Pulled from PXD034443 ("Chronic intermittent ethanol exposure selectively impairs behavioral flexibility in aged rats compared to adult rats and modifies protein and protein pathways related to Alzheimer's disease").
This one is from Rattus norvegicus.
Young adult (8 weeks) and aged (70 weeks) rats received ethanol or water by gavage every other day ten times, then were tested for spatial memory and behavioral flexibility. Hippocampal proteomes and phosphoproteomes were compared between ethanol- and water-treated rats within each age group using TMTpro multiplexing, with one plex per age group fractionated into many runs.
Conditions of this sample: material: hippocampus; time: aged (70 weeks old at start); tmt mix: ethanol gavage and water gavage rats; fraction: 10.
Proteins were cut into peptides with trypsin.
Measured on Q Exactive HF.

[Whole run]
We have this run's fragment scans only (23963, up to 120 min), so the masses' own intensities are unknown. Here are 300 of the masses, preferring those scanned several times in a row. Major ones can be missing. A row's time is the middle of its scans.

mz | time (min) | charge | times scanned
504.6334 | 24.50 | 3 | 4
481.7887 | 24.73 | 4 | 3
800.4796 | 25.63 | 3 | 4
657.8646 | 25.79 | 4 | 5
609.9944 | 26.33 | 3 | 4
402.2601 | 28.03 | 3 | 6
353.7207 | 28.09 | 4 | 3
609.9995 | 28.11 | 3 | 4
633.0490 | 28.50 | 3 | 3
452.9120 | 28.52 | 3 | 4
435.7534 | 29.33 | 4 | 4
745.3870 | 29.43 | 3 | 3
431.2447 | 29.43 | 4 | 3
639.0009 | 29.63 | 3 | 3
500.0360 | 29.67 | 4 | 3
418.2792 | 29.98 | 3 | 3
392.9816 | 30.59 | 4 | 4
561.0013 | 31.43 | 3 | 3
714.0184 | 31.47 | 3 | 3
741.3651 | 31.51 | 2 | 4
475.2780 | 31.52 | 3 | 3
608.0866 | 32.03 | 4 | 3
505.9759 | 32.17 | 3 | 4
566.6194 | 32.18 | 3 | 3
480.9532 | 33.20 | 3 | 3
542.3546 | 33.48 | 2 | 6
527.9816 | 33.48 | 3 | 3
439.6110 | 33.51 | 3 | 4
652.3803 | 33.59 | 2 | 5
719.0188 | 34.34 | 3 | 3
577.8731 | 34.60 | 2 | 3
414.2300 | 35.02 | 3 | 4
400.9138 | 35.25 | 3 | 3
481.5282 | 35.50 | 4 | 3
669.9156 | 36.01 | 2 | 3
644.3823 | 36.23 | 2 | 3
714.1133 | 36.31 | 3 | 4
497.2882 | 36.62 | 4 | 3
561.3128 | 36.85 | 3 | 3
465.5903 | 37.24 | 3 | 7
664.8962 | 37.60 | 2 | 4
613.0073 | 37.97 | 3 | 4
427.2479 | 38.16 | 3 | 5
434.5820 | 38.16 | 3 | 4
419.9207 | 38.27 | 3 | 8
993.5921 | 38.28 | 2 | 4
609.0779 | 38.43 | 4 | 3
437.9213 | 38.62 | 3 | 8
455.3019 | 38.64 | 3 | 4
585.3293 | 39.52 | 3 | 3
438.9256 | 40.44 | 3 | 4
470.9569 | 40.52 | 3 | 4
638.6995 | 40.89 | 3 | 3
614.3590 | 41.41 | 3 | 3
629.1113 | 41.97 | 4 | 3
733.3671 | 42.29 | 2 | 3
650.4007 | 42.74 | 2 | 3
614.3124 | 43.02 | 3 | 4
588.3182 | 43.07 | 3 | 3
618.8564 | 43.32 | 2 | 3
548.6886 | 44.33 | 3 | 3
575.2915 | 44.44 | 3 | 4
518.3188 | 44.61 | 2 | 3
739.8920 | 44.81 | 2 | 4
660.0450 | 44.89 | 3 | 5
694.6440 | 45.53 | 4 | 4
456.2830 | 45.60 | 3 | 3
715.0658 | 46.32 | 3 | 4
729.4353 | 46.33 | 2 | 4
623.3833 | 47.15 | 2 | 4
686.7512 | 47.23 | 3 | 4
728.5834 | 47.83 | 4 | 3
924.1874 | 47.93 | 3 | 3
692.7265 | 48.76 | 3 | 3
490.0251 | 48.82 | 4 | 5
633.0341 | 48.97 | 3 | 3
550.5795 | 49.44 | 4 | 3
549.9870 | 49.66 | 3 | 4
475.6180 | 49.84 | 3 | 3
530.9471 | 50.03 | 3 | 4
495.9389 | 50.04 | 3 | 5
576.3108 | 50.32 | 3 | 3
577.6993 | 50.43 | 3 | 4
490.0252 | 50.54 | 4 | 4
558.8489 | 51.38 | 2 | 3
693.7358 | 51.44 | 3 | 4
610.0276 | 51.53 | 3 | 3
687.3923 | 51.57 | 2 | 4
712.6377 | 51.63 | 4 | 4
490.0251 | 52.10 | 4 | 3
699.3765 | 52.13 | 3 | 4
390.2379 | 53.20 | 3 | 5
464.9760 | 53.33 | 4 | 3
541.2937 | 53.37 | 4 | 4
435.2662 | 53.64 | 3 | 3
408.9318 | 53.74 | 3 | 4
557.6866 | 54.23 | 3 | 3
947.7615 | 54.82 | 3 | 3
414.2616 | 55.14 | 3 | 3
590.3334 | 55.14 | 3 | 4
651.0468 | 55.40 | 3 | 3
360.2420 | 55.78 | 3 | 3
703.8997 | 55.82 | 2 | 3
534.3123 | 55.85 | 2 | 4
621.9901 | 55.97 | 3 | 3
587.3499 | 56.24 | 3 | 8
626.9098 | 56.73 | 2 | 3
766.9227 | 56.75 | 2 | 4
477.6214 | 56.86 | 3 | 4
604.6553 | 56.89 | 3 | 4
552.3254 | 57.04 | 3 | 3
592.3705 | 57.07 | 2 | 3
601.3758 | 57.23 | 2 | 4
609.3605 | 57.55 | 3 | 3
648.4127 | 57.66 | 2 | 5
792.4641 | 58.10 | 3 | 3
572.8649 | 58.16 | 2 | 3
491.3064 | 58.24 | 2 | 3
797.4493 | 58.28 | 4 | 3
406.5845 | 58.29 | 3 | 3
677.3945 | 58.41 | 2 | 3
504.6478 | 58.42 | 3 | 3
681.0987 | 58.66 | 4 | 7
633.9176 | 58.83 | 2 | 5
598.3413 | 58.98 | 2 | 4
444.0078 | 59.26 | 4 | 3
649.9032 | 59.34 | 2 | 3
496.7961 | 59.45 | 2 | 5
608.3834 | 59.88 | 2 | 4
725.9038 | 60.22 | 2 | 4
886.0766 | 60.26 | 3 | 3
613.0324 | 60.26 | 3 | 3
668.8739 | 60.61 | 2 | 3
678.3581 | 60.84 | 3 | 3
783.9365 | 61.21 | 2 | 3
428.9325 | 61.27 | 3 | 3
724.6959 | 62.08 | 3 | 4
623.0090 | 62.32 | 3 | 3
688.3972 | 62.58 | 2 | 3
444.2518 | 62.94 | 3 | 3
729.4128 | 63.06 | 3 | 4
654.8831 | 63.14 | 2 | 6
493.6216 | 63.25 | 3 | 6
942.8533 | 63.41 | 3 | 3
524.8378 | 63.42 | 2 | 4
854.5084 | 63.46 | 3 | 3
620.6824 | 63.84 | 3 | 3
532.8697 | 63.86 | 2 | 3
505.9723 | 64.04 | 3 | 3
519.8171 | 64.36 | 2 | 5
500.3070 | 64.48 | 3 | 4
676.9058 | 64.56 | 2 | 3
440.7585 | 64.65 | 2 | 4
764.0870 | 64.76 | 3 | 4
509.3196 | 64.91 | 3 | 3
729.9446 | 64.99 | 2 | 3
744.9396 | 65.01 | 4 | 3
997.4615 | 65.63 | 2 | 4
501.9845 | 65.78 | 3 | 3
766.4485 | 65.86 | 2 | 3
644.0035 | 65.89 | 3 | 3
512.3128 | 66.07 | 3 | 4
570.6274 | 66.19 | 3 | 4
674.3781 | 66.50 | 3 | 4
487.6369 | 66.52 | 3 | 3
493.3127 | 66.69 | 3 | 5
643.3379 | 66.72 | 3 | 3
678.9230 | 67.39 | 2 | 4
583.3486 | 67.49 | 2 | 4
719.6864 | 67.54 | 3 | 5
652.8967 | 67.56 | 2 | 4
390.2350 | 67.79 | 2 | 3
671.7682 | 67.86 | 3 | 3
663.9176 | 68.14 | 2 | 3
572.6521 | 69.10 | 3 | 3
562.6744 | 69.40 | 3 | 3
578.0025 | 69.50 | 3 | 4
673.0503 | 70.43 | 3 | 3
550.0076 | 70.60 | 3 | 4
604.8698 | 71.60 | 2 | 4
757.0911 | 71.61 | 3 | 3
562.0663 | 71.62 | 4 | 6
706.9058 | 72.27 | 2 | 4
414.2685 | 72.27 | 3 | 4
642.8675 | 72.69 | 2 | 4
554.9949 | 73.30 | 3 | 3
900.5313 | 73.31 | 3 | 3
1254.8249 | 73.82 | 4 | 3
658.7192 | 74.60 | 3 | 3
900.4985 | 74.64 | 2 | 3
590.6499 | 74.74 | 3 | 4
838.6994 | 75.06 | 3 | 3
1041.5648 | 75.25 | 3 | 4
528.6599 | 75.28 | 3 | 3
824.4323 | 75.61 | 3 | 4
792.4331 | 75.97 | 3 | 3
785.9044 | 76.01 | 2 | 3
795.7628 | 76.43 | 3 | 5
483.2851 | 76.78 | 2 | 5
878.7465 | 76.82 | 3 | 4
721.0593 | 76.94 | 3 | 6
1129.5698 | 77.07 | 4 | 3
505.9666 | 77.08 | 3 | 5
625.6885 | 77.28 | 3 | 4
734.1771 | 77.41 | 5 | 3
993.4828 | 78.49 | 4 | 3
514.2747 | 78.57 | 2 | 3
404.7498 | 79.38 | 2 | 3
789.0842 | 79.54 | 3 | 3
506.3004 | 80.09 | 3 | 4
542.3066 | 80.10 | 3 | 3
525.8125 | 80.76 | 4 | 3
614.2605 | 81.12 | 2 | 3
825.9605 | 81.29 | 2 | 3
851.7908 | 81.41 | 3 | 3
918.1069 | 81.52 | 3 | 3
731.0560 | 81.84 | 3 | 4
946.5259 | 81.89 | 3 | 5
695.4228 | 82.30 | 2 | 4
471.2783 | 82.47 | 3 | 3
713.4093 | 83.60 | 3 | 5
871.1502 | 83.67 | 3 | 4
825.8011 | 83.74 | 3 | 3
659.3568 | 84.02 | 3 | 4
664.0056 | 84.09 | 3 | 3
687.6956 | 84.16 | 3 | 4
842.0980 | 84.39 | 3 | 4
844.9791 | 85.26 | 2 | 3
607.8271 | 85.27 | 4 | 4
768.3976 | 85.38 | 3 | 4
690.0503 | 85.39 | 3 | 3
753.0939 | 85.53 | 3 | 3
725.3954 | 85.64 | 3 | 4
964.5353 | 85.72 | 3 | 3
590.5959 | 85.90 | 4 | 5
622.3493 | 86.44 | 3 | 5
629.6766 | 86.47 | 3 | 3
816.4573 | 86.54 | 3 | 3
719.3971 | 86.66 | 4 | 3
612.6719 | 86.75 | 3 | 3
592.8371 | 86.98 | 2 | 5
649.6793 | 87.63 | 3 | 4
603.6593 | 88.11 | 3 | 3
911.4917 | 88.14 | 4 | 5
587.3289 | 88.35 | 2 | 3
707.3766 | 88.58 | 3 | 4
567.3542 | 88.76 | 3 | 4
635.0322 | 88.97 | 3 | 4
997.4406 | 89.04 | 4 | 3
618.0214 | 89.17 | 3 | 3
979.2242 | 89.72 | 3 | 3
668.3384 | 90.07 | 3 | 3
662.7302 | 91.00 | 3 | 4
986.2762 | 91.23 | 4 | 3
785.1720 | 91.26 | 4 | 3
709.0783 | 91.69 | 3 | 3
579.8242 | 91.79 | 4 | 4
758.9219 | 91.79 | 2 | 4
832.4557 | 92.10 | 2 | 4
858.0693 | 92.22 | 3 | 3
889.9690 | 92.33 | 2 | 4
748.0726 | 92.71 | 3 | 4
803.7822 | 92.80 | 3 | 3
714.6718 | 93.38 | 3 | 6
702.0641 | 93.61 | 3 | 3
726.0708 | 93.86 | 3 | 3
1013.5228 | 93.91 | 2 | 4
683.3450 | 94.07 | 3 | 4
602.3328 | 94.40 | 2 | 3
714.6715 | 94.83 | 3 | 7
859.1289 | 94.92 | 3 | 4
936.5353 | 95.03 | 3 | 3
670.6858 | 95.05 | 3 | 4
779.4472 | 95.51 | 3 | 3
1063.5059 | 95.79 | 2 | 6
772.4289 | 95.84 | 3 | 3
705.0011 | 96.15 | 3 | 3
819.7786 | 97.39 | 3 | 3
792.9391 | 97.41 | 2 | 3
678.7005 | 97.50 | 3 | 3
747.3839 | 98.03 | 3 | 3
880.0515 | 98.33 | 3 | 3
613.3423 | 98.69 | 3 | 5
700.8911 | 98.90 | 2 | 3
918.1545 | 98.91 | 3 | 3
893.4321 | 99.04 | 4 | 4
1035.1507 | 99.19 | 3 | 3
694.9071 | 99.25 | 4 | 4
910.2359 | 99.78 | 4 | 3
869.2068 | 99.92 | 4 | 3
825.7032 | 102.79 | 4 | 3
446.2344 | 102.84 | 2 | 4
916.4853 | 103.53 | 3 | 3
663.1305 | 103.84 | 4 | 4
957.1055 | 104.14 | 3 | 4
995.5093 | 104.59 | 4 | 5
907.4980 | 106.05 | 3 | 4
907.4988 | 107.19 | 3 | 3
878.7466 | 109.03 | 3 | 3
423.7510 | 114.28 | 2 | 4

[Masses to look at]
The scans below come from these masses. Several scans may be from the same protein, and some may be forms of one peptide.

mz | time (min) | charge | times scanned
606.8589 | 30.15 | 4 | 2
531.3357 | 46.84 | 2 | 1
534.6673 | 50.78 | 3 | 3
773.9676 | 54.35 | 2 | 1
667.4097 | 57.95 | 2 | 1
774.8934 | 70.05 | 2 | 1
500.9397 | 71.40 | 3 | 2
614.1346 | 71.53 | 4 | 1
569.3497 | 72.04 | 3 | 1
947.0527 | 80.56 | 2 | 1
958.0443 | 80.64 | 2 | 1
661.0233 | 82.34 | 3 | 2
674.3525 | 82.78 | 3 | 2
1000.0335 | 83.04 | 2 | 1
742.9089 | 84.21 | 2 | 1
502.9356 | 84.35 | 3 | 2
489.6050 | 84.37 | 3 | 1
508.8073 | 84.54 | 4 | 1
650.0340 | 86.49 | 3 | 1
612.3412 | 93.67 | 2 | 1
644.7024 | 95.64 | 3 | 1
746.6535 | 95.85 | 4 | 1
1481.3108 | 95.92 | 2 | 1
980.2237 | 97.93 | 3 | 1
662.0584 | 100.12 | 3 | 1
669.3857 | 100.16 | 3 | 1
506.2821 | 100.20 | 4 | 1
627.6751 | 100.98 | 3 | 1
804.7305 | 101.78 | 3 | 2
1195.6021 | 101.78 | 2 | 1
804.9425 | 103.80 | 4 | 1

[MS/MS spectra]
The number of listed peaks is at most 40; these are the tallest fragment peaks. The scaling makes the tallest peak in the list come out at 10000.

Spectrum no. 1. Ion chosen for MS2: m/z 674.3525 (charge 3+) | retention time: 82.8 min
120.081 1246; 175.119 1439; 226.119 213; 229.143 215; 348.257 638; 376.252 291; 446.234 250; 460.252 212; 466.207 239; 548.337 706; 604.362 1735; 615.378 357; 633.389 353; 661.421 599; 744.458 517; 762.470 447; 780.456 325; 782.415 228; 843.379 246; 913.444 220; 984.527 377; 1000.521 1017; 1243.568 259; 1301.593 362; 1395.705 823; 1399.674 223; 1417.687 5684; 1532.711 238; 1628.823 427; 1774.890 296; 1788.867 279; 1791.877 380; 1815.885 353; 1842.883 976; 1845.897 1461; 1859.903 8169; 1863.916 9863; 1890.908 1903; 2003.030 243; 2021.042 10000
Putative IDs:
  (+304.21)-ALDVGSGSGILTAC(+57.02)FAR plus a sodium ion in place of a proton (+21.982 Da), site not determined, weak
Protein: Protein-L-isoaspartate(D-aspartate) O-methyltransferase (Pcmt1, P22062), if the peptide is right
Identified fragments:
120.081: F immonium
175.119: y1
348.257: a1
376.252: b1
1395.705: y14
1532.711: y15
1628.823: b14
2021.042: precursor

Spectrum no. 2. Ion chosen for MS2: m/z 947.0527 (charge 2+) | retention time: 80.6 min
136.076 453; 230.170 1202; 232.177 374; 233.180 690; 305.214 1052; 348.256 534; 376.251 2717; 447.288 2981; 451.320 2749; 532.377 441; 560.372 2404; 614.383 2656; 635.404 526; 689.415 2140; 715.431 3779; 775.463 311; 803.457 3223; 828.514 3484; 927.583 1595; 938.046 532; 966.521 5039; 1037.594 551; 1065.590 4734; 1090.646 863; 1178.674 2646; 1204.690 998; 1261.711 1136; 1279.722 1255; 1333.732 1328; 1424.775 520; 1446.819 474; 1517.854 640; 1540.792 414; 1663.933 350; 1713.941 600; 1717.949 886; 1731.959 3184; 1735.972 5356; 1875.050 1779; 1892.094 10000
Putative IDs:
  (+304.21)-AAIENYVLTYK(+304.21), very strong
Protein: Tenascin-R (Tnr, Q05546)
Identified fragments:
136.076: Y immonium
305.214: whole tag
348.256: a1
376.251: b1
447.288: b2
451.320: y1
532.377: a3
560.372: b3
614.383: y2
689.415: b4
715.431: y3
775.463: a5
803.457: b5
828.514: y4
927.583: y5
938.046: precursor-H2O²⁺
966.521: b6
1037.594: a7
1065.590: b7
1090.646: y6
1178.674: b8
1204.690: y7
1261.711: b9-H2O
1279.722: b9
1333.732: y8
1424.775: b10-H2O
1446.819: y9
1517.854: y10

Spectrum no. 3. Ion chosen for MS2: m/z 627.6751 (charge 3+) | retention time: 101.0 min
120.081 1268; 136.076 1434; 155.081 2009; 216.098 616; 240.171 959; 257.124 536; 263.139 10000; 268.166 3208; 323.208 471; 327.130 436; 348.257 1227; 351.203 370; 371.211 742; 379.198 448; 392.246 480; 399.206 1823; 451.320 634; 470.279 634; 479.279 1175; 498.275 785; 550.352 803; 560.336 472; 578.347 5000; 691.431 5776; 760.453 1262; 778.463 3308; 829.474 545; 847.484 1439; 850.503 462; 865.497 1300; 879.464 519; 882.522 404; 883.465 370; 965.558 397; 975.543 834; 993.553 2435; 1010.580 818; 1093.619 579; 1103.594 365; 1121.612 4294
Putative IDs:
  (+304.21)-SSVLSSQQPGLMVPF, very strong
Protein: SEC24 homolog A, COPII coat complex component (Sec24a, D3ZZA8)
Identified fragments:
120.081: F immonium
155.081: int. PG
216.098: int. SQ
257.124: int. QQ
263.139: y2
268.166: int. PGL
392.246: b1
399.206: int. PGLM
479.279: b2
498.275: int. PGLMV
550.352: a3
560.336: b3-H2O
578.347: b3
691.431: b4
760.453: b5-H2O
778.463: b5
847.484: b6-H2O
865.497: b6
965.558: a7
975.543: b7-H2O
993.553: b7
1093.619: a8
1103.594: b8-H2O
1121.612: b8

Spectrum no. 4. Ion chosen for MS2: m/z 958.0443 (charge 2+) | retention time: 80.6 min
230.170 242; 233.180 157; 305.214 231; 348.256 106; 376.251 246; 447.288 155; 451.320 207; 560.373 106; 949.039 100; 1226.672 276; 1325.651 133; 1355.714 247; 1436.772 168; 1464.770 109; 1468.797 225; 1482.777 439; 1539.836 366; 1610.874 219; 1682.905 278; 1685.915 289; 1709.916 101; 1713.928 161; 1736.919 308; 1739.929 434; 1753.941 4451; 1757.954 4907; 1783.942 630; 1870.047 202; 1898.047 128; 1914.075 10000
Putative IDs:
  (+304.21)-AAIENYVLTYK(+304.21) with a sodium ion in place of a proton (+21.982 Da); the site is not settled, weak
Protein: Tenascin-R (Tnr, Q05546), if the peptide is right
Identified fragments:
305.214: whole tag
348.256: a1
376.251: b1
447.288: b2
451.320: y1
560.373: b3
949.039: precursor-H2O²⁺
1355.714: y8
1436.772: a10
1464.770: b10
1468.797: y9
1539.836: y10

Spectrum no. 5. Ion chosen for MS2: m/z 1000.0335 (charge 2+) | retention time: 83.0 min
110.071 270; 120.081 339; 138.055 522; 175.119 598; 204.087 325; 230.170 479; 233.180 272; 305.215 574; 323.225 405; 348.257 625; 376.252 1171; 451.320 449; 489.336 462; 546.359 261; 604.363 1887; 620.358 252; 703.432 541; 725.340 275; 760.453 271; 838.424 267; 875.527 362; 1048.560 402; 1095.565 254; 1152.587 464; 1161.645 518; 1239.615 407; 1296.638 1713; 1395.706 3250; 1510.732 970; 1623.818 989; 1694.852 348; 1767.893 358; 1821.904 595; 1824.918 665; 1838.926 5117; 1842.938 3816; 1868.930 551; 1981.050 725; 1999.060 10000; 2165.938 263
Putative IDs:
  (+304.21)-ALDVGSGSGILTAC(+57.02)FAR, very strong
Protein: Protein-L-isoaspartate(D-aspartate) O-methyltransferase (Pcmt1, P22062)
Identified fragments:
120.081: F immonium
175.119: y1
305.215: whole tag
348.257: a1
376.252: b1
489.336: b2
604.363: b3
703.432: b4
725.340: y6
760.453: b5
838.424: y7
1048.560: b9
1095.565: y10
1152.587: y11
1161.645: b10
1239.615: y12
1296.638: y13
1395.706: y14
1510.732: y15
1623.818: y16
1999.060: precursor

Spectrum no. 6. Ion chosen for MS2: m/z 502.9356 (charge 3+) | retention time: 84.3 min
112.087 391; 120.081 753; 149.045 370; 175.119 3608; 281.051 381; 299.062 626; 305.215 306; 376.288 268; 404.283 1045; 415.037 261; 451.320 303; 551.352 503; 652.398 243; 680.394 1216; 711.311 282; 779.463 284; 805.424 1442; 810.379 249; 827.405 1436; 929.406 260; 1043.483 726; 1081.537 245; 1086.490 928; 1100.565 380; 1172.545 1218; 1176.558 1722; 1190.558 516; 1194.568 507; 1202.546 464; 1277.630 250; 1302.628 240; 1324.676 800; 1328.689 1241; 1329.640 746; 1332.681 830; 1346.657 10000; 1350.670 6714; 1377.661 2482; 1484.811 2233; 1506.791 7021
Putative IDs: no peptide assigned

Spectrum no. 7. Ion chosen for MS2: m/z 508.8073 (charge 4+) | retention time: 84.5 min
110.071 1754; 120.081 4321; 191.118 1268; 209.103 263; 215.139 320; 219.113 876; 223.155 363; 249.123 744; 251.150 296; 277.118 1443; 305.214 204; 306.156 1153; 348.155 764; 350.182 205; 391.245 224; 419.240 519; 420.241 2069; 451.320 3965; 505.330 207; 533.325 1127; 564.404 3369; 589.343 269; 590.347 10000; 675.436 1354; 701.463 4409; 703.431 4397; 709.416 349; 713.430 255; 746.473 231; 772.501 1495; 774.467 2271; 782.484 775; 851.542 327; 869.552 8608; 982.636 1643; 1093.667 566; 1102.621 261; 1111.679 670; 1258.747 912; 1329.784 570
Putative IDs:
  (+304.21)-DLGLAFEIPAHIK(+304.21), very strong
Protein: ATP-dependent RNA helicase DDX1 (Ddx1, Q641Y8)
Identified fragments:
110.071: H immonium
120.081: F immonium
191.118: int. AF-CO
209.103: int. AH
219.113: int. AF
223.155: int. HI-CO
249.123: int. FE-CO
251.150: int. HI
277.118: int. FE
305.214: whole tag
306.156: int. PAH
348.155: int. AFE
419.240: int. IPAH
420.241: b1
451.320: y1
505.330: a2
533.325: b2
564.404: y2
590.347: b3
675.436: a4
701.463: y3
703.431: b4
713.430: y10-NH3²⁺
746.473: a5
772.501: y4
774.467: b5
869.552: y5
982.636: y6
1093.667: y7-H2O
1111.679: y7
1258.747: y8
1329.784: y9

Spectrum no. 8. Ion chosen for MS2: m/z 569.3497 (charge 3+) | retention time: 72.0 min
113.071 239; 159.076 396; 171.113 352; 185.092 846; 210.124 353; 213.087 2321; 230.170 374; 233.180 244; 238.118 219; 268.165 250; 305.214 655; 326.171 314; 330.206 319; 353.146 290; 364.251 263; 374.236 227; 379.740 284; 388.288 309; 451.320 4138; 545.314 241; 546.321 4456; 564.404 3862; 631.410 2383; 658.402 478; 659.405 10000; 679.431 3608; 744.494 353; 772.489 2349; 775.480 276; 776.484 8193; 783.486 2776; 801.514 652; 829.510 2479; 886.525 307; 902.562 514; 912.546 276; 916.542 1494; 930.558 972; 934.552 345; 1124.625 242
Putative IDs:
  (+304.21)-SPGLLGTPDLK(+304.21), very strong
Protein: Myosin phosphatase Rho interacting protein (Mprip, A0A0G2JUR5)
Identified fragments:
159.076: int. GT
171.113: int. GL
185.092: int. PD-CO
213.087: int. PD
268.165: int. PGL
305.214: whole tag
326.171: int. PDL
364.251: a1
379.740: y4-H2O²⁺
451.320: y1
546.321: b3
564.404: y2
631.410: a4
659.405: b4
679.431: y3
744.494: a5
772.489: b5
776.484: y4
801.514: a6
829.510: b6
902.562: a7
912.546: b7-H2O
916.542: y6-H2O
930.558: b7
934.552: y6
1124.625: b9-H2O

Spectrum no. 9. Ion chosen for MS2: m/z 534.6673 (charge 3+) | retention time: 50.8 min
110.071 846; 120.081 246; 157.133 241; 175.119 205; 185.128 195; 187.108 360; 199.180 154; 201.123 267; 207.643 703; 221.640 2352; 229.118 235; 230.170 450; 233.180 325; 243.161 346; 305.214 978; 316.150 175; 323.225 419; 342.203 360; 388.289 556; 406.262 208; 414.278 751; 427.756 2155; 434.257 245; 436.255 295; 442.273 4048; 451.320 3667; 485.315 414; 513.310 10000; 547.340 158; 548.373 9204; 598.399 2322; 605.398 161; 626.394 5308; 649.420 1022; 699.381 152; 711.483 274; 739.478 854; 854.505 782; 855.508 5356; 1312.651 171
Putative IDs:
  (+304.21)-HALLDVTPK(+304.21), very strong
Protein: Tight junction protein 2 (Tjp2, A0ABK0LFN1)
Identified fragments:
110.071: H immonium
157.133: int. AL-CO
185.128: int. AL
201.123: int. VT
221.640: b1²⁺
229.118: int. LD
305.214: whole tag
316.150: int. DVT
342.203: int. LLD
414.278: a1
427.756: b5²⁺
442.273: b1
451.320: y1
485.315: a2
513.310: b2
548.373: y2
598.399: a3
626.394: b3
649.420: y3
711.483: a4
739.478: b4
854.505: b5

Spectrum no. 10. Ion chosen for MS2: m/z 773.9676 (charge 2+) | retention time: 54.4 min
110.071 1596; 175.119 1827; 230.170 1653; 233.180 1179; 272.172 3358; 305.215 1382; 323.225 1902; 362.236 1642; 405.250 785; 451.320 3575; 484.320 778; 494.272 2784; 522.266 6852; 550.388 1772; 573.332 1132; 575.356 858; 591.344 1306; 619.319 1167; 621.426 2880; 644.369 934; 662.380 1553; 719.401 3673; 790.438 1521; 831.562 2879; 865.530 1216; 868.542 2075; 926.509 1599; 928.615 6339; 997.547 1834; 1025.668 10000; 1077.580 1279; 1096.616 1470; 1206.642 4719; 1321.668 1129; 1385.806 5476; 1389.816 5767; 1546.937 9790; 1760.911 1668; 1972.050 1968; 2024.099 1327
Putative IDs:
  (+304.21)-GC(+57.02)PPPIAVK(+304.21), very strong
Protein: Tight junction protein 2 (Tjp2, A0ABK0LFN1)
Identified fragments:
305.215: whole tag
362.236: b1
405.250: int. PPPI
451.320: y1
494.272: a2
522.266: b2
550.388: y2
575.356: int. PPPIAV
619.319: b3
621.426: y3
831.562: y5
926.509: b6
928.615: y6
997.547: b7
1025.668: y7
1096.616: b8
1546.937: precursor

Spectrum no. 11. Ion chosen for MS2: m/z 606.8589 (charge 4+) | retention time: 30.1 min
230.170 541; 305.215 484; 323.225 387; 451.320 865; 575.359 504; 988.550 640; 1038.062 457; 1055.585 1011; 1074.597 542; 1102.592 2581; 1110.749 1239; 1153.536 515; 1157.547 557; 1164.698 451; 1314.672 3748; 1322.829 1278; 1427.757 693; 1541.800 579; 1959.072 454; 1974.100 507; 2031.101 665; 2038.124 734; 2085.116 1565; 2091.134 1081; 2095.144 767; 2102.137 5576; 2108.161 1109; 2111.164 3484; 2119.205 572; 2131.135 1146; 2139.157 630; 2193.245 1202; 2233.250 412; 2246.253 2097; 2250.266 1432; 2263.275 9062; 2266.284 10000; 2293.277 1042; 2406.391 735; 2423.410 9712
Putative IDs:
  (+304.21)-NRPSSAANPDLNK(+304.21)K(+304.21), very strong
Protein: Coiled-coil domain-containing protein 181 (Ccdc181, Q6AYN9)
Identified fragments:
305.215: whole tag
451.320: y1
575.359: b2
988.550: b7
1074.597: a8
1102.592: b8
1110.749: y4
1314.672: b10
1322.829: y6
1427.757: b11
1541.800: b12
1974.100: b13

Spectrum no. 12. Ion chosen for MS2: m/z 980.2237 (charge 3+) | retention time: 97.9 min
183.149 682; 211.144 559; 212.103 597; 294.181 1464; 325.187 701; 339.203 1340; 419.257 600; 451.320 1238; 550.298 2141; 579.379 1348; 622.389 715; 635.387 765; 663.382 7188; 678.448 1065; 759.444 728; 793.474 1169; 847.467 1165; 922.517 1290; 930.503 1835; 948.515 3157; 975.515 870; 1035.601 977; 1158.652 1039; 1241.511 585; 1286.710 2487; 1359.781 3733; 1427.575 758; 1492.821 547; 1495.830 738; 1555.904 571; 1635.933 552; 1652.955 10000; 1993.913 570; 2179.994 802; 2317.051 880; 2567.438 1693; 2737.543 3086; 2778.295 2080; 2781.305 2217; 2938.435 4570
Putative IDs:
  (+304.21)-NMLPSTPLQPPVPNLLEDVQK(+304.21), very strong
Protein: SEC24 homolog A, COPII coat complex component (Sec24a, D3ZZA8)
Identified fragments:
183.149: int. LP-CO
211.144: int. LP
212.103: int. PN
294.181: int. PPV
325.187: int. PNL
339.203: int. PLQ
419.257: b1
451.320: y1
550.298: b2
579.379: y2
635.387: a3
663.382: b3
678.448: y3
793.474: y4
847.467: b5
922.517: y5
930.503: b6-H2O
948.515: b6
1035.601: y6
1158.652: b8
1286.710: b9
1359.781: y9
1555.904: y11
1635.933: y12-NH3
1652.955: y12

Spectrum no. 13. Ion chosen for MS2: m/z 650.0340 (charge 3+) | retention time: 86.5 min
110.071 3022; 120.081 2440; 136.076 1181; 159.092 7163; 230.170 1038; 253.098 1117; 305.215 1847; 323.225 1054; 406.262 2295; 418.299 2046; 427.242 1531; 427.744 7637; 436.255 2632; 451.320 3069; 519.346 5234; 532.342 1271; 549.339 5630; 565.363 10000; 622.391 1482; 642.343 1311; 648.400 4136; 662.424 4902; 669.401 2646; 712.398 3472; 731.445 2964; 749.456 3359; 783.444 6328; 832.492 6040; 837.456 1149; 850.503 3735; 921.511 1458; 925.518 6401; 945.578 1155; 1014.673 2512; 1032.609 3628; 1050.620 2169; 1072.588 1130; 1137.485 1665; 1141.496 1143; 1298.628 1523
Putative IDs:
  (+304.21)-MILSTISWM(+15.99)GGK(+304.21), very strong
Protein: Cell cycle control protein 50A (Tmem30a, Q6AY41)
Identified fragments:
159.092: W immonium
305.215: whole tag
436.255: b1
451.320: y1
549.339: b2
565.363: y3
648.400: y4-CH4SO
662.424: b3
712.398: y4
731.445: b4-H2O
749.456: b4
832.492: b5-H2O
850.503: b5
921.511: y6-CH4SO
945.578: b6-H2O
1032.609: b7-H2O
1050.620: b7

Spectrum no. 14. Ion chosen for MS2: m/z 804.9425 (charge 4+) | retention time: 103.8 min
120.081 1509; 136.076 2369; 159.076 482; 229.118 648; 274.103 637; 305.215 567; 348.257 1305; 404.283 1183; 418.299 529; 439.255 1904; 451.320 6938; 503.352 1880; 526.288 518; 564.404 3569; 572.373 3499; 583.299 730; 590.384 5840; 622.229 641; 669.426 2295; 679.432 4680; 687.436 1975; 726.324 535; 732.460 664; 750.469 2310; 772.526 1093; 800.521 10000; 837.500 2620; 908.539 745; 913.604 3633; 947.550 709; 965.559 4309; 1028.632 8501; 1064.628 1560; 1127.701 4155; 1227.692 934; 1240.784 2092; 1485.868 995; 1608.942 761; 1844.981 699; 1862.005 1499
Putative IDs:
  (+304.21)-VVSPIIDVINMDNFQYVGASADLK(+304.21), very strong
Protein: Polypeptide N-acetylgalactosaminyltransferase (Galnt2, D3ZFD2)
Identified fragments:
120.081: F immonium
136.076: Y immonium
159.076: int. AS
229.118: int. ID
274.103: int. SAD
305.215: whole tag
404.283: b1
439.255: int. PIID
451.320: y1
503.352: b2
564.404: y2
572.373: b3-H2O
590.384: b3
669.426: b4-H2O
679.432: y3
687.436: b4
732.460: y4-H2O
750.469: y4
772.526: a5
800.521: b5
837.500: y5
908.539: y6
913.604: b6
947.550: y7-H2O
965.559: y7
1028.632: b7
1064.628: y8
1127.701: b8
1227.692: y9
1240.784: b9
1485.868: b11
1844.981: b14-NH3
1862.005: b14

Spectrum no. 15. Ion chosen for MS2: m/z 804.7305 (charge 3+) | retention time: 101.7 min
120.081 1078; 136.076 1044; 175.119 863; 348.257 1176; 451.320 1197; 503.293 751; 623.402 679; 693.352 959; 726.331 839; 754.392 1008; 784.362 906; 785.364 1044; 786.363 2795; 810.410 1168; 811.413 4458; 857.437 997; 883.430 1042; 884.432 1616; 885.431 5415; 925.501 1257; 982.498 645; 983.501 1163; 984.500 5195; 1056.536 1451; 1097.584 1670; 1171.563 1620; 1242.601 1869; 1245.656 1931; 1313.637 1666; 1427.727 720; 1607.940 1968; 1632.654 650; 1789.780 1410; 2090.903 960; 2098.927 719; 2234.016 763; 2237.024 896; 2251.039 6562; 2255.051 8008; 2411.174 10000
Putative IDs: not identified

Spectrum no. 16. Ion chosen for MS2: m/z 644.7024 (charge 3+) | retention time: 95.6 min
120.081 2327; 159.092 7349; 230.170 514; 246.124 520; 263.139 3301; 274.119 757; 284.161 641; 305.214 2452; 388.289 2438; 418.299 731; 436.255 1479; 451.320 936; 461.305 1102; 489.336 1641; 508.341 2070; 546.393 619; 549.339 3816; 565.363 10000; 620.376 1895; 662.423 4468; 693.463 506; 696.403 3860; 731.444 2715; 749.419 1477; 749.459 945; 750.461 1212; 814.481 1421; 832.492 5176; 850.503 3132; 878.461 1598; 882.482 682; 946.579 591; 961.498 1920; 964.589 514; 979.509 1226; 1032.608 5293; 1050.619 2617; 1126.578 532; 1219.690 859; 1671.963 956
Against scan 13, the neutral mass is about 15.99 Da lighter. Shared peaks include that scan's b1, b2, b3, b4, b5, b7, y1 and y3. Shifted by that mass: scan 13's y4 to 696.403.
Putative IDs:
  (+304.21)-MILSTISWMGGK(+304.21), very strong
Protein: Cell cycle control protein 50A (Tmem30a, Q6AY41)
Identified fragments:
159.092: W immonium
246.124: int. SW-CO
274.119: int. SW
305.214: whole tag
436.255: b1
451.320: y1
508.341: y2
549.339: b2
565.363: y3
662.423: b3
696.403: y4
731.444: b4-H2O
749.459: b4
832.492: b5-H2O
850.503: b5
882.482: y5
1032.608: b7-H2O
1050.619: b7

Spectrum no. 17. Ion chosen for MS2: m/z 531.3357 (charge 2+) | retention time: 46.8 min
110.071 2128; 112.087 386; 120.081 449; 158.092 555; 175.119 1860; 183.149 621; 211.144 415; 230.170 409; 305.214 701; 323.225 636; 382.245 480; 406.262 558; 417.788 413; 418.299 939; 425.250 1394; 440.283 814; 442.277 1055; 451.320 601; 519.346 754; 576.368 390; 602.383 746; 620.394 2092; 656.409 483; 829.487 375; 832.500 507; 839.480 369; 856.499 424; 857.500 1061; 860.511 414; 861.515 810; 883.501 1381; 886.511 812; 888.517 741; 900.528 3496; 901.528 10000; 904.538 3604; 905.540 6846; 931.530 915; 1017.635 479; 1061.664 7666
Putative IDs:
  (+304.21)-TLTPLGR, strong
Protein: Serine/threonine-protein phosphatase PGAM5, mitochondrial (Pgam5, Q562B5)
Identified fragments:
112.087: R-NH3 immonium
158.092: y1-NH3
175.119: y1
305.214: whole tag
406.262: b1
425.250: y4-NH3
442.277: y4
519.346: b2
602.383: b3-H2O
620.394: b3
656.409: y6
1061.664: precursor

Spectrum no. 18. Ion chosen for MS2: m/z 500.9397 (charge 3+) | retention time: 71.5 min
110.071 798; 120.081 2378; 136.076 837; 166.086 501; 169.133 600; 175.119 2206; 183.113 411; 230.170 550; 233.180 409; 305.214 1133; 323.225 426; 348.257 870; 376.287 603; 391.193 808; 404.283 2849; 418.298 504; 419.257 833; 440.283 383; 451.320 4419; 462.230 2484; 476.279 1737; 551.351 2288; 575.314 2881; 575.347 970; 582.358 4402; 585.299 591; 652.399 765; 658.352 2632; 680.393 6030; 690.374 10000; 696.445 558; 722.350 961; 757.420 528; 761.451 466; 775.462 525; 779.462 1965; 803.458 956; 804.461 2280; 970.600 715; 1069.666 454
Putative IDs:
  (+304.21)-VFEVM(+15.99)LATDR, very strong
Protein: Protein-L-isoaspartate(D-aspartate) O-methyltransferase (Pcmt1, P22062)
Identified fragments:
120.081: F immonium
175.119: y1
305.214: whole tag
376.287: a1
391.193: y3
404.283: b1
462.230: y4
551.351: b2
575.314: y5
652.399: a3
658.352: y6-CH4SO
680.393: b3
722.350: y6
757.420: y7-CH4SO
761.451: b4-H2O
779.462: b4

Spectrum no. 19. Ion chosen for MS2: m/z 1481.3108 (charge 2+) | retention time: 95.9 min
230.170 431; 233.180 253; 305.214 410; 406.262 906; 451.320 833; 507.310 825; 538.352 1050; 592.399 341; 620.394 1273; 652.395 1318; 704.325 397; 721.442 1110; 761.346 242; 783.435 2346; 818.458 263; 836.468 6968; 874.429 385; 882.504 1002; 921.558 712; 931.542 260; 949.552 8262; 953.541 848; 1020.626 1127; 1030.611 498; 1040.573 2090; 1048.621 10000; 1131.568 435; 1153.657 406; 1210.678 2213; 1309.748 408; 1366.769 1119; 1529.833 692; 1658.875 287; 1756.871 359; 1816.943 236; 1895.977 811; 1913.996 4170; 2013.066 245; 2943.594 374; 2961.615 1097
Putative IDs:
  (+304.21)-TTLTDLVPGTEYGVGISAVMNSK(+304.21), very strong
Protein: Tenascin-R (Tnr, Q05546)
Identified fragments:
305.214: whole tag
406.262: b1
451.320: y1
507.310: b2
538.352: y2
592.399: a3
620.394: b3
652.395: y3
721.442: b4
783.435: y4
818.458: b5-H2O
836.468: b5
882.504: y5
921.558: a6
931.542: b6-H2O
949.552: b6
953.541: y6
1020.626: a7
1030.611: b7-H2O
1040.573: y7
1048.621: b7
1153.657: y8
1210.678: y9
1309.748: y10
1366.769: y11
1529.833: y12
1658.875: y13
1816.943: y15
1895.977: y16-H2O
1913.996: y16
2013.066: y17
2961.615: precursor

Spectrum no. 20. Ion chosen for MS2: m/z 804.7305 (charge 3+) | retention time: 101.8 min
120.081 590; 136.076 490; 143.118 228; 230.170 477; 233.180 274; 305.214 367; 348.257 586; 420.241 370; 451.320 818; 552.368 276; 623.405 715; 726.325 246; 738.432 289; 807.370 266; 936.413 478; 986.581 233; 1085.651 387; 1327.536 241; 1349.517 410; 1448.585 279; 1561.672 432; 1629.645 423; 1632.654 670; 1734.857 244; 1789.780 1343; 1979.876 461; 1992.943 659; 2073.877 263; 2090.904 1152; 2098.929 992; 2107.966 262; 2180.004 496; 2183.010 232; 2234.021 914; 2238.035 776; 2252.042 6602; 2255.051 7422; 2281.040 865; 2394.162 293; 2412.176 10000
Putative IDs:
  (+304.21)-DEEEEMMEVLLDATK(+304.21) + a sodium ion in place of a proton (+21.982 Da) (site open), strong
Protein: Tenascin-R (Tnr, Q05546)
Identified fragments:
305.214: whole tag
420.241: b1
451.320: y1
552.368: y2
623.405: y3
738.432: y4
807.370: b4
936.413: b5
1349.517: b8
1448.585: b9
1561.672: b10
1734.857: y12
1789.780: b12
1992.943: y14
2412.176: precursor

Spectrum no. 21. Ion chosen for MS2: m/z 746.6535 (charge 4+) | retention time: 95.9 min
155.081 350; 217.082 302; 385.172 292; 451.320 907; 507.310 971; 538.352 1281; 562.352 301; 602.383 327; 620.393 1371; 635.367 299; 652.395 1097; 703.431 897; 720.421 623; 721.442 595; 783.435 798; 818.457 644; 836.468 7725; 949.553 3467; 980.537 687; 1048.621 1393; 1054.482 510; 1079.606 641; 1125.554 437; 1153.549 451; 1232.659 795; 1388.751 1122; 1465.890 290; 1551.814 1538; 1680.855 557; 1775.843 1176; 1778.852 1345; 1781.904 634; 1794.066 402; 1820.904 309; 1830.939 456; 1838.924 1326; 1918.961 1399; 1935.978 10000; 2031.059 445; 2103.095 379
Putative IDs: no confident match

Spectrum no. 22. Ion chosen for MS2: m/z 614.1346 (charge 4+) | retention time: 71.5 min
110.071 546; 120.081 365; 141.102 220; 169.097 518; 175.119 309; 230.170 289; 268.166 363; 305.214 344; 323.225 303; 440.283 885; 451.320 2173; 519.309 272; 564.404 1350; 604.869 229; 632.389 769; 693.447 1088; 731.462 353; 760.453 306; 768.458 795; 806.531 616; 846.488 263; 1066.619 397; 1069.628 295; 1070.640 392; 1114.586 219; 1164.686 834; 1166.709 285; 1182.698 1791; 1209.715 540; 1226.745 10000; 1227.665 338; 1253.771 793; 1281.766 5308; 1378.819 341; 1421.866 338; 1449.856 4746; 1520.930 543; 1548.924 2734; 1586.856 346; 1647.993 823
Putative IDs:
  (+304.21)-TK(+304.21)AEGSVPAVVIEIK(+304.21), very strong
Protein: Proton-coupled zinc antiporter SLC30A1 (Slc30a1, Q62720)
Identified fragments:
141.102: int. PA-CO
169.097: int. PA
268.166: int. VPA
305.214: whole tag
451.320: y1
564.404: y2
693.447: y3
806.531: y4
1164.686: b6-H2O
1182.698: b6
1253.771: a7
1281.766: b7
1378.819: b8
1421.866: a9
1449.856: b9
1520.930: a10
1548.924: b10
1647.993: b11

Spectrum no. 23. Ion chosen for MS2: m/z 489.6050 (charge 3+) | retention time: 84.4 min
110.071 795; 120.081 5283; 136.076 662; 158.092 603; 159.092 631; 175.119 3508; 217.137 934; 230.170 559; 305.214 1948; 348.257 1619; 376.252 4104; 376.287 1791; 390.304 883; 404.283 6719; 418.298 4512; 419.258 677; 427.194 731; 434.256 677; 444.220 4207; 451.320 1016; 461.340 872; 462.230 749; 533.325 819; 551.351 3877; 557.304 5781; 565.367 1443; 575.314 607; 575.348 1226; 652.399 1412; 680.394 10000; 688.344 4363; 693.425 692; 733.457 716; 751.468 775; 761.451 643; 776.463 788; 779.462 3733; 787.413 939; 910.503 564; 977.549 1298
Relative to scan 18, this peptide measures about 34.00 Da lighter. The peaks in common include that scan's b1, b2, b3, b4 and y1. Shifted by that mass: that scan's y6 to 688.344.
Putative IDs:
  (+304.21)-VFEVMLAT(-18.01)DR, weak
  (+304.21)-VFEVMLATD(-18.01)R, very weak
The fragments leave the site open.
Protein: Protein-L-isoaspartate(D-aspartate) O-methyltransferase (Pcmt1, P22062)
Identified fragments, taking the likeliest candidate:
120.081: F immonium
158.092: y1-NH3
175.119: y1
305.214: whole tag
376.287: a1
404.283: b1
427.194: y4-NH3
444.220: y4
551.351: b2
557.304: y5
652.399: a3
680.394: b3
688.344: y6
751.468: a4
761.451: b4-H2O
779.462: b4
787.413: y7
910.503: b5

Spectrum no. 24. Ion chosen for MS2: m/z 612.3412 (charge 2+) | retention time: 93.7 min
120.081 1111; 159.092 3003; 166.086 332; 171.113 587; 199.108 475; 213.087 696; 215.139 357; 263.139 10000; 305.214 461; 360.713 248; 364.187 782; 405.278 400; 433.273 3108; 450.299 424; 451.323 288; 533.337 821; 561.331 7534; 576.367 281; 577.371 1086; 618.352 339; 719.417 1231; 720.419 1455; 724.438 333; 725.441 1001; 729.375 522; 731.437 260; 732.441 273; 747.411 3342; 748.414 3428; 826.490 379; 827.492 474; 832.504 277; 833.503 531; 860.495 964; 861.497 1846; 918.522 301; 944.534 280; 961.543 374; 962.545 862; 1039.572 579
Putative IDs:
  (+304.21)-QQWITPF, very strong
Protein: Short-chain specific acyl-CoA dehydrogenase, mitochondrial (Acads, P15651)
Identified fragments:
120.081: F immonium
159.092: W immonium
166.086: y1
171.113: int. TP-CO
199.108: int. TP
215.139: int. IT
263.139: y2
305.214: whole tag
364.187: y3
405.278: a1
433.273: b1
533.337: a2
561.331: b2
719.417: a3
747.411: b3
832.504: a4
860.495: b4
961.543: b5

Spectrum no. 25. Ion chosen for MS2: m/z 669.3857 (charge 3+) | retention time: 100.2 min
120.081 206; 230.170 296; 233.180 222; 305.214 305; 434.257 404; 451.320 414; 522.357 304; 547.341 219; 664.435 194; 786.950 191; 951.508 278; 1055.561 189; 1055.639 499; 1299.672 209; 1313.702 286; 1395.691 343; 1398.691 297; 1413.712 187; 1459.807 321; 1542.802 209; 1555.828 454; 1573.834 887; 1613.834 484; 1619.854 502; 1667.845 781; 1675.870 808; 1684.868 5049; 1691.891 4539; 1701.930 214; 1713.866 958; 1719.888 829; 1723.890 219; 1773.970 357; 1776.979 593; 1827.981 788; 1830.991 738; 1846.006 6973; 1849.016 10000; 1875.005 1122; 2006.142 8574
Putative IDs: not identified

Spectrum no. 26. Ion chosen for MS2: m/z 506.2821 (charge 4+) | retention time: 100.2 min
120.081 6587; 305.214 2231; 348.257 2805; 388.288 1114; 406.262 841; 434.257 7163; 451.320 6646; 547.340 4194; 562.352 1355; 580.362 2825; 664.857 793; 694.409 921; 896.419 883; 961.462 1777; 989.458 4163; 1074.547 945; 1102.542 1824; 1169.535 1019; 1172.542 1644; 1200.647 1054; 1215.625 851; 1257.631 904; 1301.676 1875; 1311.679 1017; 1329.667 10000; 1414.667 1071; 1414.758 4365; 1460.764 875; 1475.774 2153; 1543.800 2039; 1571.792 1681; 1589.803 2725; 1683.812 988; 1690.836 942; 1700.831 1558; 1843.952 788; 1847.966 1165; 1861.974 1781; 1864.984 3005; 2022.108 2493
Putative IDs:
  (+304.21)-ELFQELLNLEK(+304.21) with a calcium ion in place of two protons (+37.947 Da); the site is not settled, strong
Protein: DIRAS family GTPase 2 (Diras2, A0A8I5ZKR8)
Identified fragments:
120.081: F immonium
305.214: whole tag
406.262: a1
434.257: b1
451.320: y1
547.340: b2
562.352: y2-H2O
580.362: y2
664.857: y8²⁺
694.409: b3
961.462: a5
989.458: b5
1074.547: a6
1102.542: b6
1200.647: y7
1215.625: b7
1301.676: a8
1329.667: b8
1475.774: y9
1543.800: a10
1571.792: b10
2022.108: precursor

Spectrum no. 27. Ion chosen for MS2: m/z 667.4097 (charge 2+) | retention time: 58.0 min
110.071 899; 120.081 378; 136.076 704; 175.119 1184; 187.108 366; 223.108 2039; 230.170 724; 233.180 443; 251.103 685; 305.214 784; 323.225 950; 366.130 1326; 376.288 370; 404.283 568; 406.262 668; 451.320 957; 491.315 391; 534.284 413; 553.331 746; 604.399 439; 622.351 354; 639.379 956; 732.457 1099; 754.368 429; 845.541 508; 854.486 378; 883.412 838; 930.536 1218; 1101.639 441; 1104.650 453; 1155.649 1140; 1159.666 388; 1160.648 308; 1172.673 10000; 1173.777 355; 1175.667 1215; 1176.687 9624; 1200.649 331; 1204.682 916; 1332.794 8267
Putative IDs:
  (+304.21)-VSIQLQSVR, strong
Protein: Myosin phosphatase Rho interacting protein (Mprip, A0A0G2JUR5)
Identified fragments:
175.119: y1
305.214: whole tag
376.288: a1
404.283: b1
491.315: b2
604.399: b3
732.457: b4
845.541: b5
930.536: y8

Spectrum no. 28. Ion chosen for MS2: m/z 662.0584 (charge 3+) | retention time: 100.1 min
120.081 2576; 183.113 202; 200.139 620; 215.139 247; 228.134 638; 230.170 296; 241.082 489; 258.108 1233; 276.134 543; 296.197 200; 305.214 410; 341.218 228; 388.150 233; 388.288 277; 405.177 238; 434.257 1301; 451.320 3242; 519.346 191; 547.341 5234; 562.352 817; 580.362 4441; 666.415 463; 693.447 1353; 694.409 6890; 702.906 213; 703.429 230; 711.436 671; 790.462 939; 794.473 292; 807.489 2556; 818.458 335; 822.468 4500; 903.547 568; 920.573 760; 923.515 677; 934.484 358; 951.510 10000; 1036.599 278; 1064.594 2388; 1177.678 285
Relative to scan 26, this peptide measures about 37.95 Da lighter. Recurring here: that scan's b1, b2, b3, y1 and y2. Moved by the same mass: that scan's b5 to 951.510, b6 to 1064.594, b7 to 1177.678.
Putative IDs:
  (+304.21)-ELFQELLNLEK(+304.21), very strong
Protein: DIRAS family GTPase 2 (Diras2, A0A8I5ZKR8)
Identified fragments:
120.081: F immonium
200.139: int. LN-CO
228.134: int. LN
258.108: int. QE
276.134: int. FQ
305.214: whole tag
341.218: int. LLN
405.177: int. FQE
434.257: b1
451.320: y1
519.346: a2
547.341: b2
562.352: y2-H2O
580.362: y2
666.415: a3
693.447: y3
694.409: b3
790.462: y4-NH3
794.473: a4
807.489: y4
822.468: b4
903.547: y5-NH3
920.573: y5
923.515: a5
934.484: b5-NH3
951.510: b5
1036.599: a6
1064.594: b6
1177.678: b7

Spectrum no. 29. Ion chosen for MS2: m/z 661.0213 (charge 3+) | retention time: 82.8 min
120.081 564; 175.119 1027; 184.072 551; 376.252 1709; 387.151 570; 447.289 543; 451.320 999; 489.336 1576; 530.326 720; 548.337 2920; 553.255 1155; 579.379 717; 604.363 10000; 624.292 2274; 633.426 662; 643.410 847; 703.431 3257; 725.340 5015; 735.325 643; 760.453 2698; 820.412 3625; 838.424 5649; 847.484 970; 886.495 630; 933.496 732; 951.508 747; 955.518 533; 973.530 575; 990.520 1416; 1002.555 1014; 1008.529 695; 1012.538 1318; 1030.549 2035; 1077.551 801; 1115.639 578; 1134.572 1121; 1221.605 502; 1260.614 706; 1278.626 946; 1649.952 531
Relative to scan 5, this peptide measures about 18.01 Da lighter. Shared peaks include that scan's b1, b2, b3, b4, b5, y1, y6 and y7. Shifted by that mass: scan 5's b9 to 1030.549, y10 to 1077.551, y11 to 1134.572, y12 to 1221.605, y13 to 1278.626.
Putative IDs:
  (+304.21)-ALDVGSGS(-18.01)GILTAC(+57.02)FAR, strong
Protein: Protein-L-isoaspartate(D-aspartate) O-methyltransferase (Pcmt1, P22062)
Identified fragments:
120.081: F immonium
175.119: y1
184.072: int. GS(-18.01)G
376.252: b1
489.336: b2
553.255: y4
604.363: b3
624.292: y5
703.431: b4
725.340: y6
760.453: b5
820.412: y7-H2O
838.424: y7
847.484: b6
886.495: b7-H2O
933.496: y8-H2O
951.508: y8
955.518: b8-H2O
973.530: b8
990.520: y9-H2O
1002.555: a9
1008.529: y9
1012.538: b9-H2O
1030.549: b9
1077.551: y10
1134.572: y11
1221.605: y12
1260.614: y13-H2O
1278.626: y13

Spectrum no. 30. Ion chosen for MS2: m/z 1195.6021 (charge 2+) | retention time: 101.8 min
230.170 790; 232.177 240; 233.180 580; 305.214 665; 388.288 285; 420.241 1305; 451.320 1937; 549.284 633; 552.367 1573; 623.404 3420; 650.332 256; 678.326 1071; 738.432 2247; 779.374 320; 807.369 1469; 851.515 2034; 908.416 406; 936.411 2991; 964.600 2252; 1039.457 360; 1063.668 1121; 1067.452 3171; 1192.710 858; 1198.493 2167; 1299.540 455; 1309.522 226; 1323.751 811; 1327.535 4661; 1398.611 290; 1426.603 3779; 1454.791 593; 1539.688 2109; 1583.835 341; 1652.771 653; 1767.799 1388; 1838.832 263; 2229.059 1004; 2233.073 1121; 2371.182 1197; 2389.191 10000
Compared with scan 20, this peptide measures about 21.98 Da lighter. The peaks in common include scan 20's b1, b4, b5, y1, y2, y3 and y4. Moved by the same mass: scan 20's b8 to 1327.535, b9 to 1426.603, b10 to 1539.688, b12 to 1767.799.
Putative IDs:
  (+304.21)-DEEEEMMEVLLDATK(+304.21), very strong
Protein: Tenascin-R (Tnr, Q05546)
Identified fragments:
305.214: whole tag
420.241: b1
451.320: y1
549.284: b2
552.367: y2
623.404: y3
650.332: a3
678.326: b3
738.432: y4
779.374: a4
807.369: b4
851.515: y5
908.416: a5
936.411: b5
964.600: y6
1039.457: a6
1063.668: y7
1067.452: b6
1192.710: y8
1198.493: b7
1299.540: a8
1309.522: b8-H2O
1323.751: y9
1327.535: b8
1398.611: a9
1426.603: b9
1454.791: y10
1539.688: b10
1583.835: y11
1652.771: b11
1767.799: b12
1838.832: b13

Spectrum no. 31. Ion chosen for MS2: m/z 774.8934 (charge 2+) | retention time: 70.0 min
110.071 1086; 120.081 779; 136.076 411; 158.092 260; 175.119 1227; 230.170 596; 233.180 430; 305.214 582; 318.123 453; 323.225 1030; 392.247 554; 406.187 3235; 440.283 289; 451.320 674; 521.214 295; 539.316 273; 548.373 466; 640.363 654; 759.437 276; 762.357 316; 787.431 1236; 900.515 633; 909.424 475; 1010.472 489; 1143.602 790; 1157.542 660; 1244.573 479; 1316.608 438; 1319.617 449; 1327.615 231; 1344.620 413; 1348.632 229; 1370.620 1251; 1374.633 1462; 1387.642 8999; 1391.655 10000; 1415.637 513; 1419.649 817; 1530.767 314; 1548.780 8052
Putative IDs:
  (+304.21)-SFTFLQDAC(+57.02)R, very strong
Protein: Cullin-9 (Cul9, A0A0G2K652)
Identified fragments:
120.081: F immonium
158.092: y1-NH3
175.119: y1
305.214: whole tag
318.123: y2-NH3
392.247: b1
406.187: y3
521.214: y4
539.316: b2
640.363: b3
759.437: a4
762.357: y6
787.431: b4
900.515: b5
909.424: y7
1010.472: y8
1143.602: b7
1157.542: y9
1548.780: precursor

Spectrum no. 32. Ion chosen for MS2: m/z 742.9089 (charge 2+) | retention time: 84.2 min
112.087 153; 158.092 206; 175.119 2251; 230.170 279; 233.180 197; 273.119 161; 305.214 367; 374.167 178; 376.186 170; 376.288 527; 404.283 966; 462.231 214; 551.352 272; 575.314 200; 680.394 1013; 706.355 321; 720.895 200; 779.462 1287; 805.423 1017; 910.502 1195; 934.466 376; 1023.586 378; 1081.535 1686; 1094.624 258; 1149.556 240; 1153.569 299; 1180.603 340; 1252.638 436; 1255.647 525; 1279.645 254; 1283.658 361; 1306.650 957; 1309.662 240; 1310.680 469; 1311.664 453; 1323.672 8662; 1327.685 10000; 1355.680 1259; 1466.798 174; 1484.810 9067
Compared with scan 18, this peptide measures about 15.99 Da lighter. The peaks in common include scan 18's b1, b2, b3, b4, y1, y4 and y5. Shifted by that mass: that scan's y6 to 706.355.
Putative IDs:
  (+304.21)-VFEVMLATDR, very strong
Protein: Protein-L-isoaspartate(D-aspartate) O-methyltransferase (Pcmt1, P22062)
Identified fragments:
112.087: R-NH3 immonium
158.092: y1-NH3
175.119: y1
273.119: y2-NH3
305.214: whole tag
374.167: y3-NH3
376.186: int. FEV
376.288: a1
404.283: b1
462.231: y4
551.352: b2
575.314: y5
680.394: b3
706.355: y6
779.462: b4
805.423: y7
910.502: b5
934.466: y8
1023.586: b6
1081.535: y9
1094.624: b7
1484.810: precursor

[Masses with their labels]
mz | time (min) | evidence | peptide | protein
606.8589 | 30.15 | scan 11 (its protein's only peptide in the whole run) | (+304.21)-NRPSSAANPDLNK(+304.21)K(+304.21) | Ccdc181 (rests on one peptide)
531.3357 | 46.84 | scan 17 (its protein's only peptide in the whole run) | (+304.21)-TLTPLGR | Pgam5 (rests on one peptide)
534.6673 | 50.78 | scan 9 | (+304.21)-HALLDVTPK(+304.21) | Tjp2
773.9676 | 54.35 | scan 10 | (+304.21)-GC(+57.02)PPPIAVK(+304.21) | Tjp2
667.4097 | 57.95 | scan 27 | (+304.21)-VSIQLQSVR | Mprip
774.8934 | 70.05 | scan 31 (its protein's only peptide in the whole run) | (+304.21)-SFTFLQDAC(+57.02)R | Cul9 (rests on one peptide)
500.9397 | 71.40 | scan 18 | (+304.21)-VFEVM(+15.99)LATDR | Pcmt1
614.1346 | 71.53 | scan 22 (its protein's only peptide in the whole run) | (+304.21)-TK(+304.21)AEGSVPAVVIEIK(+304.21) | Slc30a1 (rests on one peptide)
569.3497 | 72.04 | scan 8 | (+304.21)-SPGLLGTPDLK(+304.21) | Mprip
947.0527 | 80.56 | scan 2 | (+304.21)-AAIENYVLTYK(+304.21) | Tnr
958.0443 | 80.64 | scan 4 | (+304.21)-AAIENYVLTYK(+304.21) with a sodium ion in place of a proton (+21.982 Da); the site is not settled (only a guess) | Tnr, if the peptide is right
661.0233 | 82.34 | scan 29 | (+304.21)-ALDVGSGS(-18.01)GILTAC(+57.02)FAR | Pcmt1
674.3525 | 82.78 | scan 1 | (+304.21)-ALDVGSGSGILTAC(+57.02)FAR, carrying a sodium ion in place of a proton (+21.982 Da) at an undetermined site (only a guess) | Pcmt1, if the peptide is right
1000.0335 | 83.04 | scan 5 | (+304.21)-ALDVGSGSGILTAC(+57.02)FAR | Pcmt1
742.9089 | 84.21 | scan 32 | (+304.21)-VFEVMLATDR | Pcmt1
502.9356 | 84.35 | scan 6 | no label | -
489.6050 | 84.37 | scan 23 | (+304.21)-VFEVMLAT(-18.01)DR (site uncertain) | Pcmt1
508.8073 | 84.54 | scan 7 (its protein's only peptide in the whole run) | (+304.21)-DLGLAFEIPAHIK(+304.21) | Ddx1 (rests on one peptide)
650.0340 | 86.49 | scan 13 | (+304.21)-MILSTISWM(+15.99)GGK(+304.21) | Tmem30a
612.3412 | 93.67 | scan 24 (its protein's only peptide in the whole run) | (+304.21)-QQWITPF | Acads (rests on one peptide)
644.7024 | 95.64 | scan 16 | (+304.21)-MILSTISWMGGK(+304.21) | Tmem30a
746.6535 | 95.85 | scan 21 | no label | -
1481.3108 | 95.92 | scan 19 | (+304.21)-TTLTDLVPGTEYGVGISAVMNSK(+304.21) | Tnr
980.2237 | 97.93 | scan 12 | (+304.21)-NMLPSTPLQPPVPNLLEDVQK(+304.21) | Sec24a
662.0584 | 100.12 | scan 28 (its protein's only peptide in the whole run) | (+304.21)-ELFQELLNLEK(+304.21) | Diras2 (rests on one peptide)
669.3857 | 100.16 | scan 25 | no label | -
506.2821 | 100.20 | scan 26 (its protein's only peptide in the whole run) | (+304.21)-ELFQELLNLEK(+304.21) + a calcium ion in place of two protons (+37.947 Da) (site open) | Diras2 (rests on one peptide)
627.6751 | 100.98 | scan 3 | (+304.21)-SSVLSSQQPGLMVPF | Sec24a
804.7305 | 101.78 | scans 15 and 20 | (+304.21)-DEEEEMMEVLLDATK(+304.21) plus a sodium ion in place of a proton (+21.982 Da), site not determined | Tnr
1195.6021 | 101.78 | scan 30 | (+304.21)-DEEEEMMEVLLDATK(+304.21) | Tnr
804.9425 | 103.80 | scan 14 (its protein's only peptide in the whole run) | (+304.21)-VVSPIIDVINMDNFQYVGASADLK(+304.21) | Galnt2 (rests on one peptide)

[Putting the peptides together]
- Scans 2, 19, 20 and 30: 3 peptides of Tenascin-R (Tnr, Q05546). These scans cover residues 650-672, 811-825 and 1064-1074 of its 1356 residues. Scan 4 may belong here too.
- Scans 3 and 12: 2 peptides of SEC24 homolog A, COPII coat complex component (Sec24a, D3ZZA8). These scans cover residues 354-374 and 876-890 of its 1089 residues.
- Scans 5, 18, 23, 29 and 32: 2 peptides of Protein-L-isoaspartate(D-aspartate) O-methyltransferase (Pcmt1, P22062). These scans cover residues 28-37 and 82-98 of its 227 residues. Scan 1 may belong here too.
- Scans 8 and 27: 2 peptides of Myosin phosphatase Rho interacting protein (Mprip, A0A0G2JUR5). These scans cover residues 740-750 and 1156-1164 of its 2428 residues.
- Scans 9 and 10: 2 peptides of Tight junction protein 2 (Tjp2, A0ABK0LFN1). These scans cover residues 836-844 and 1077-1085 of its 1234 residues.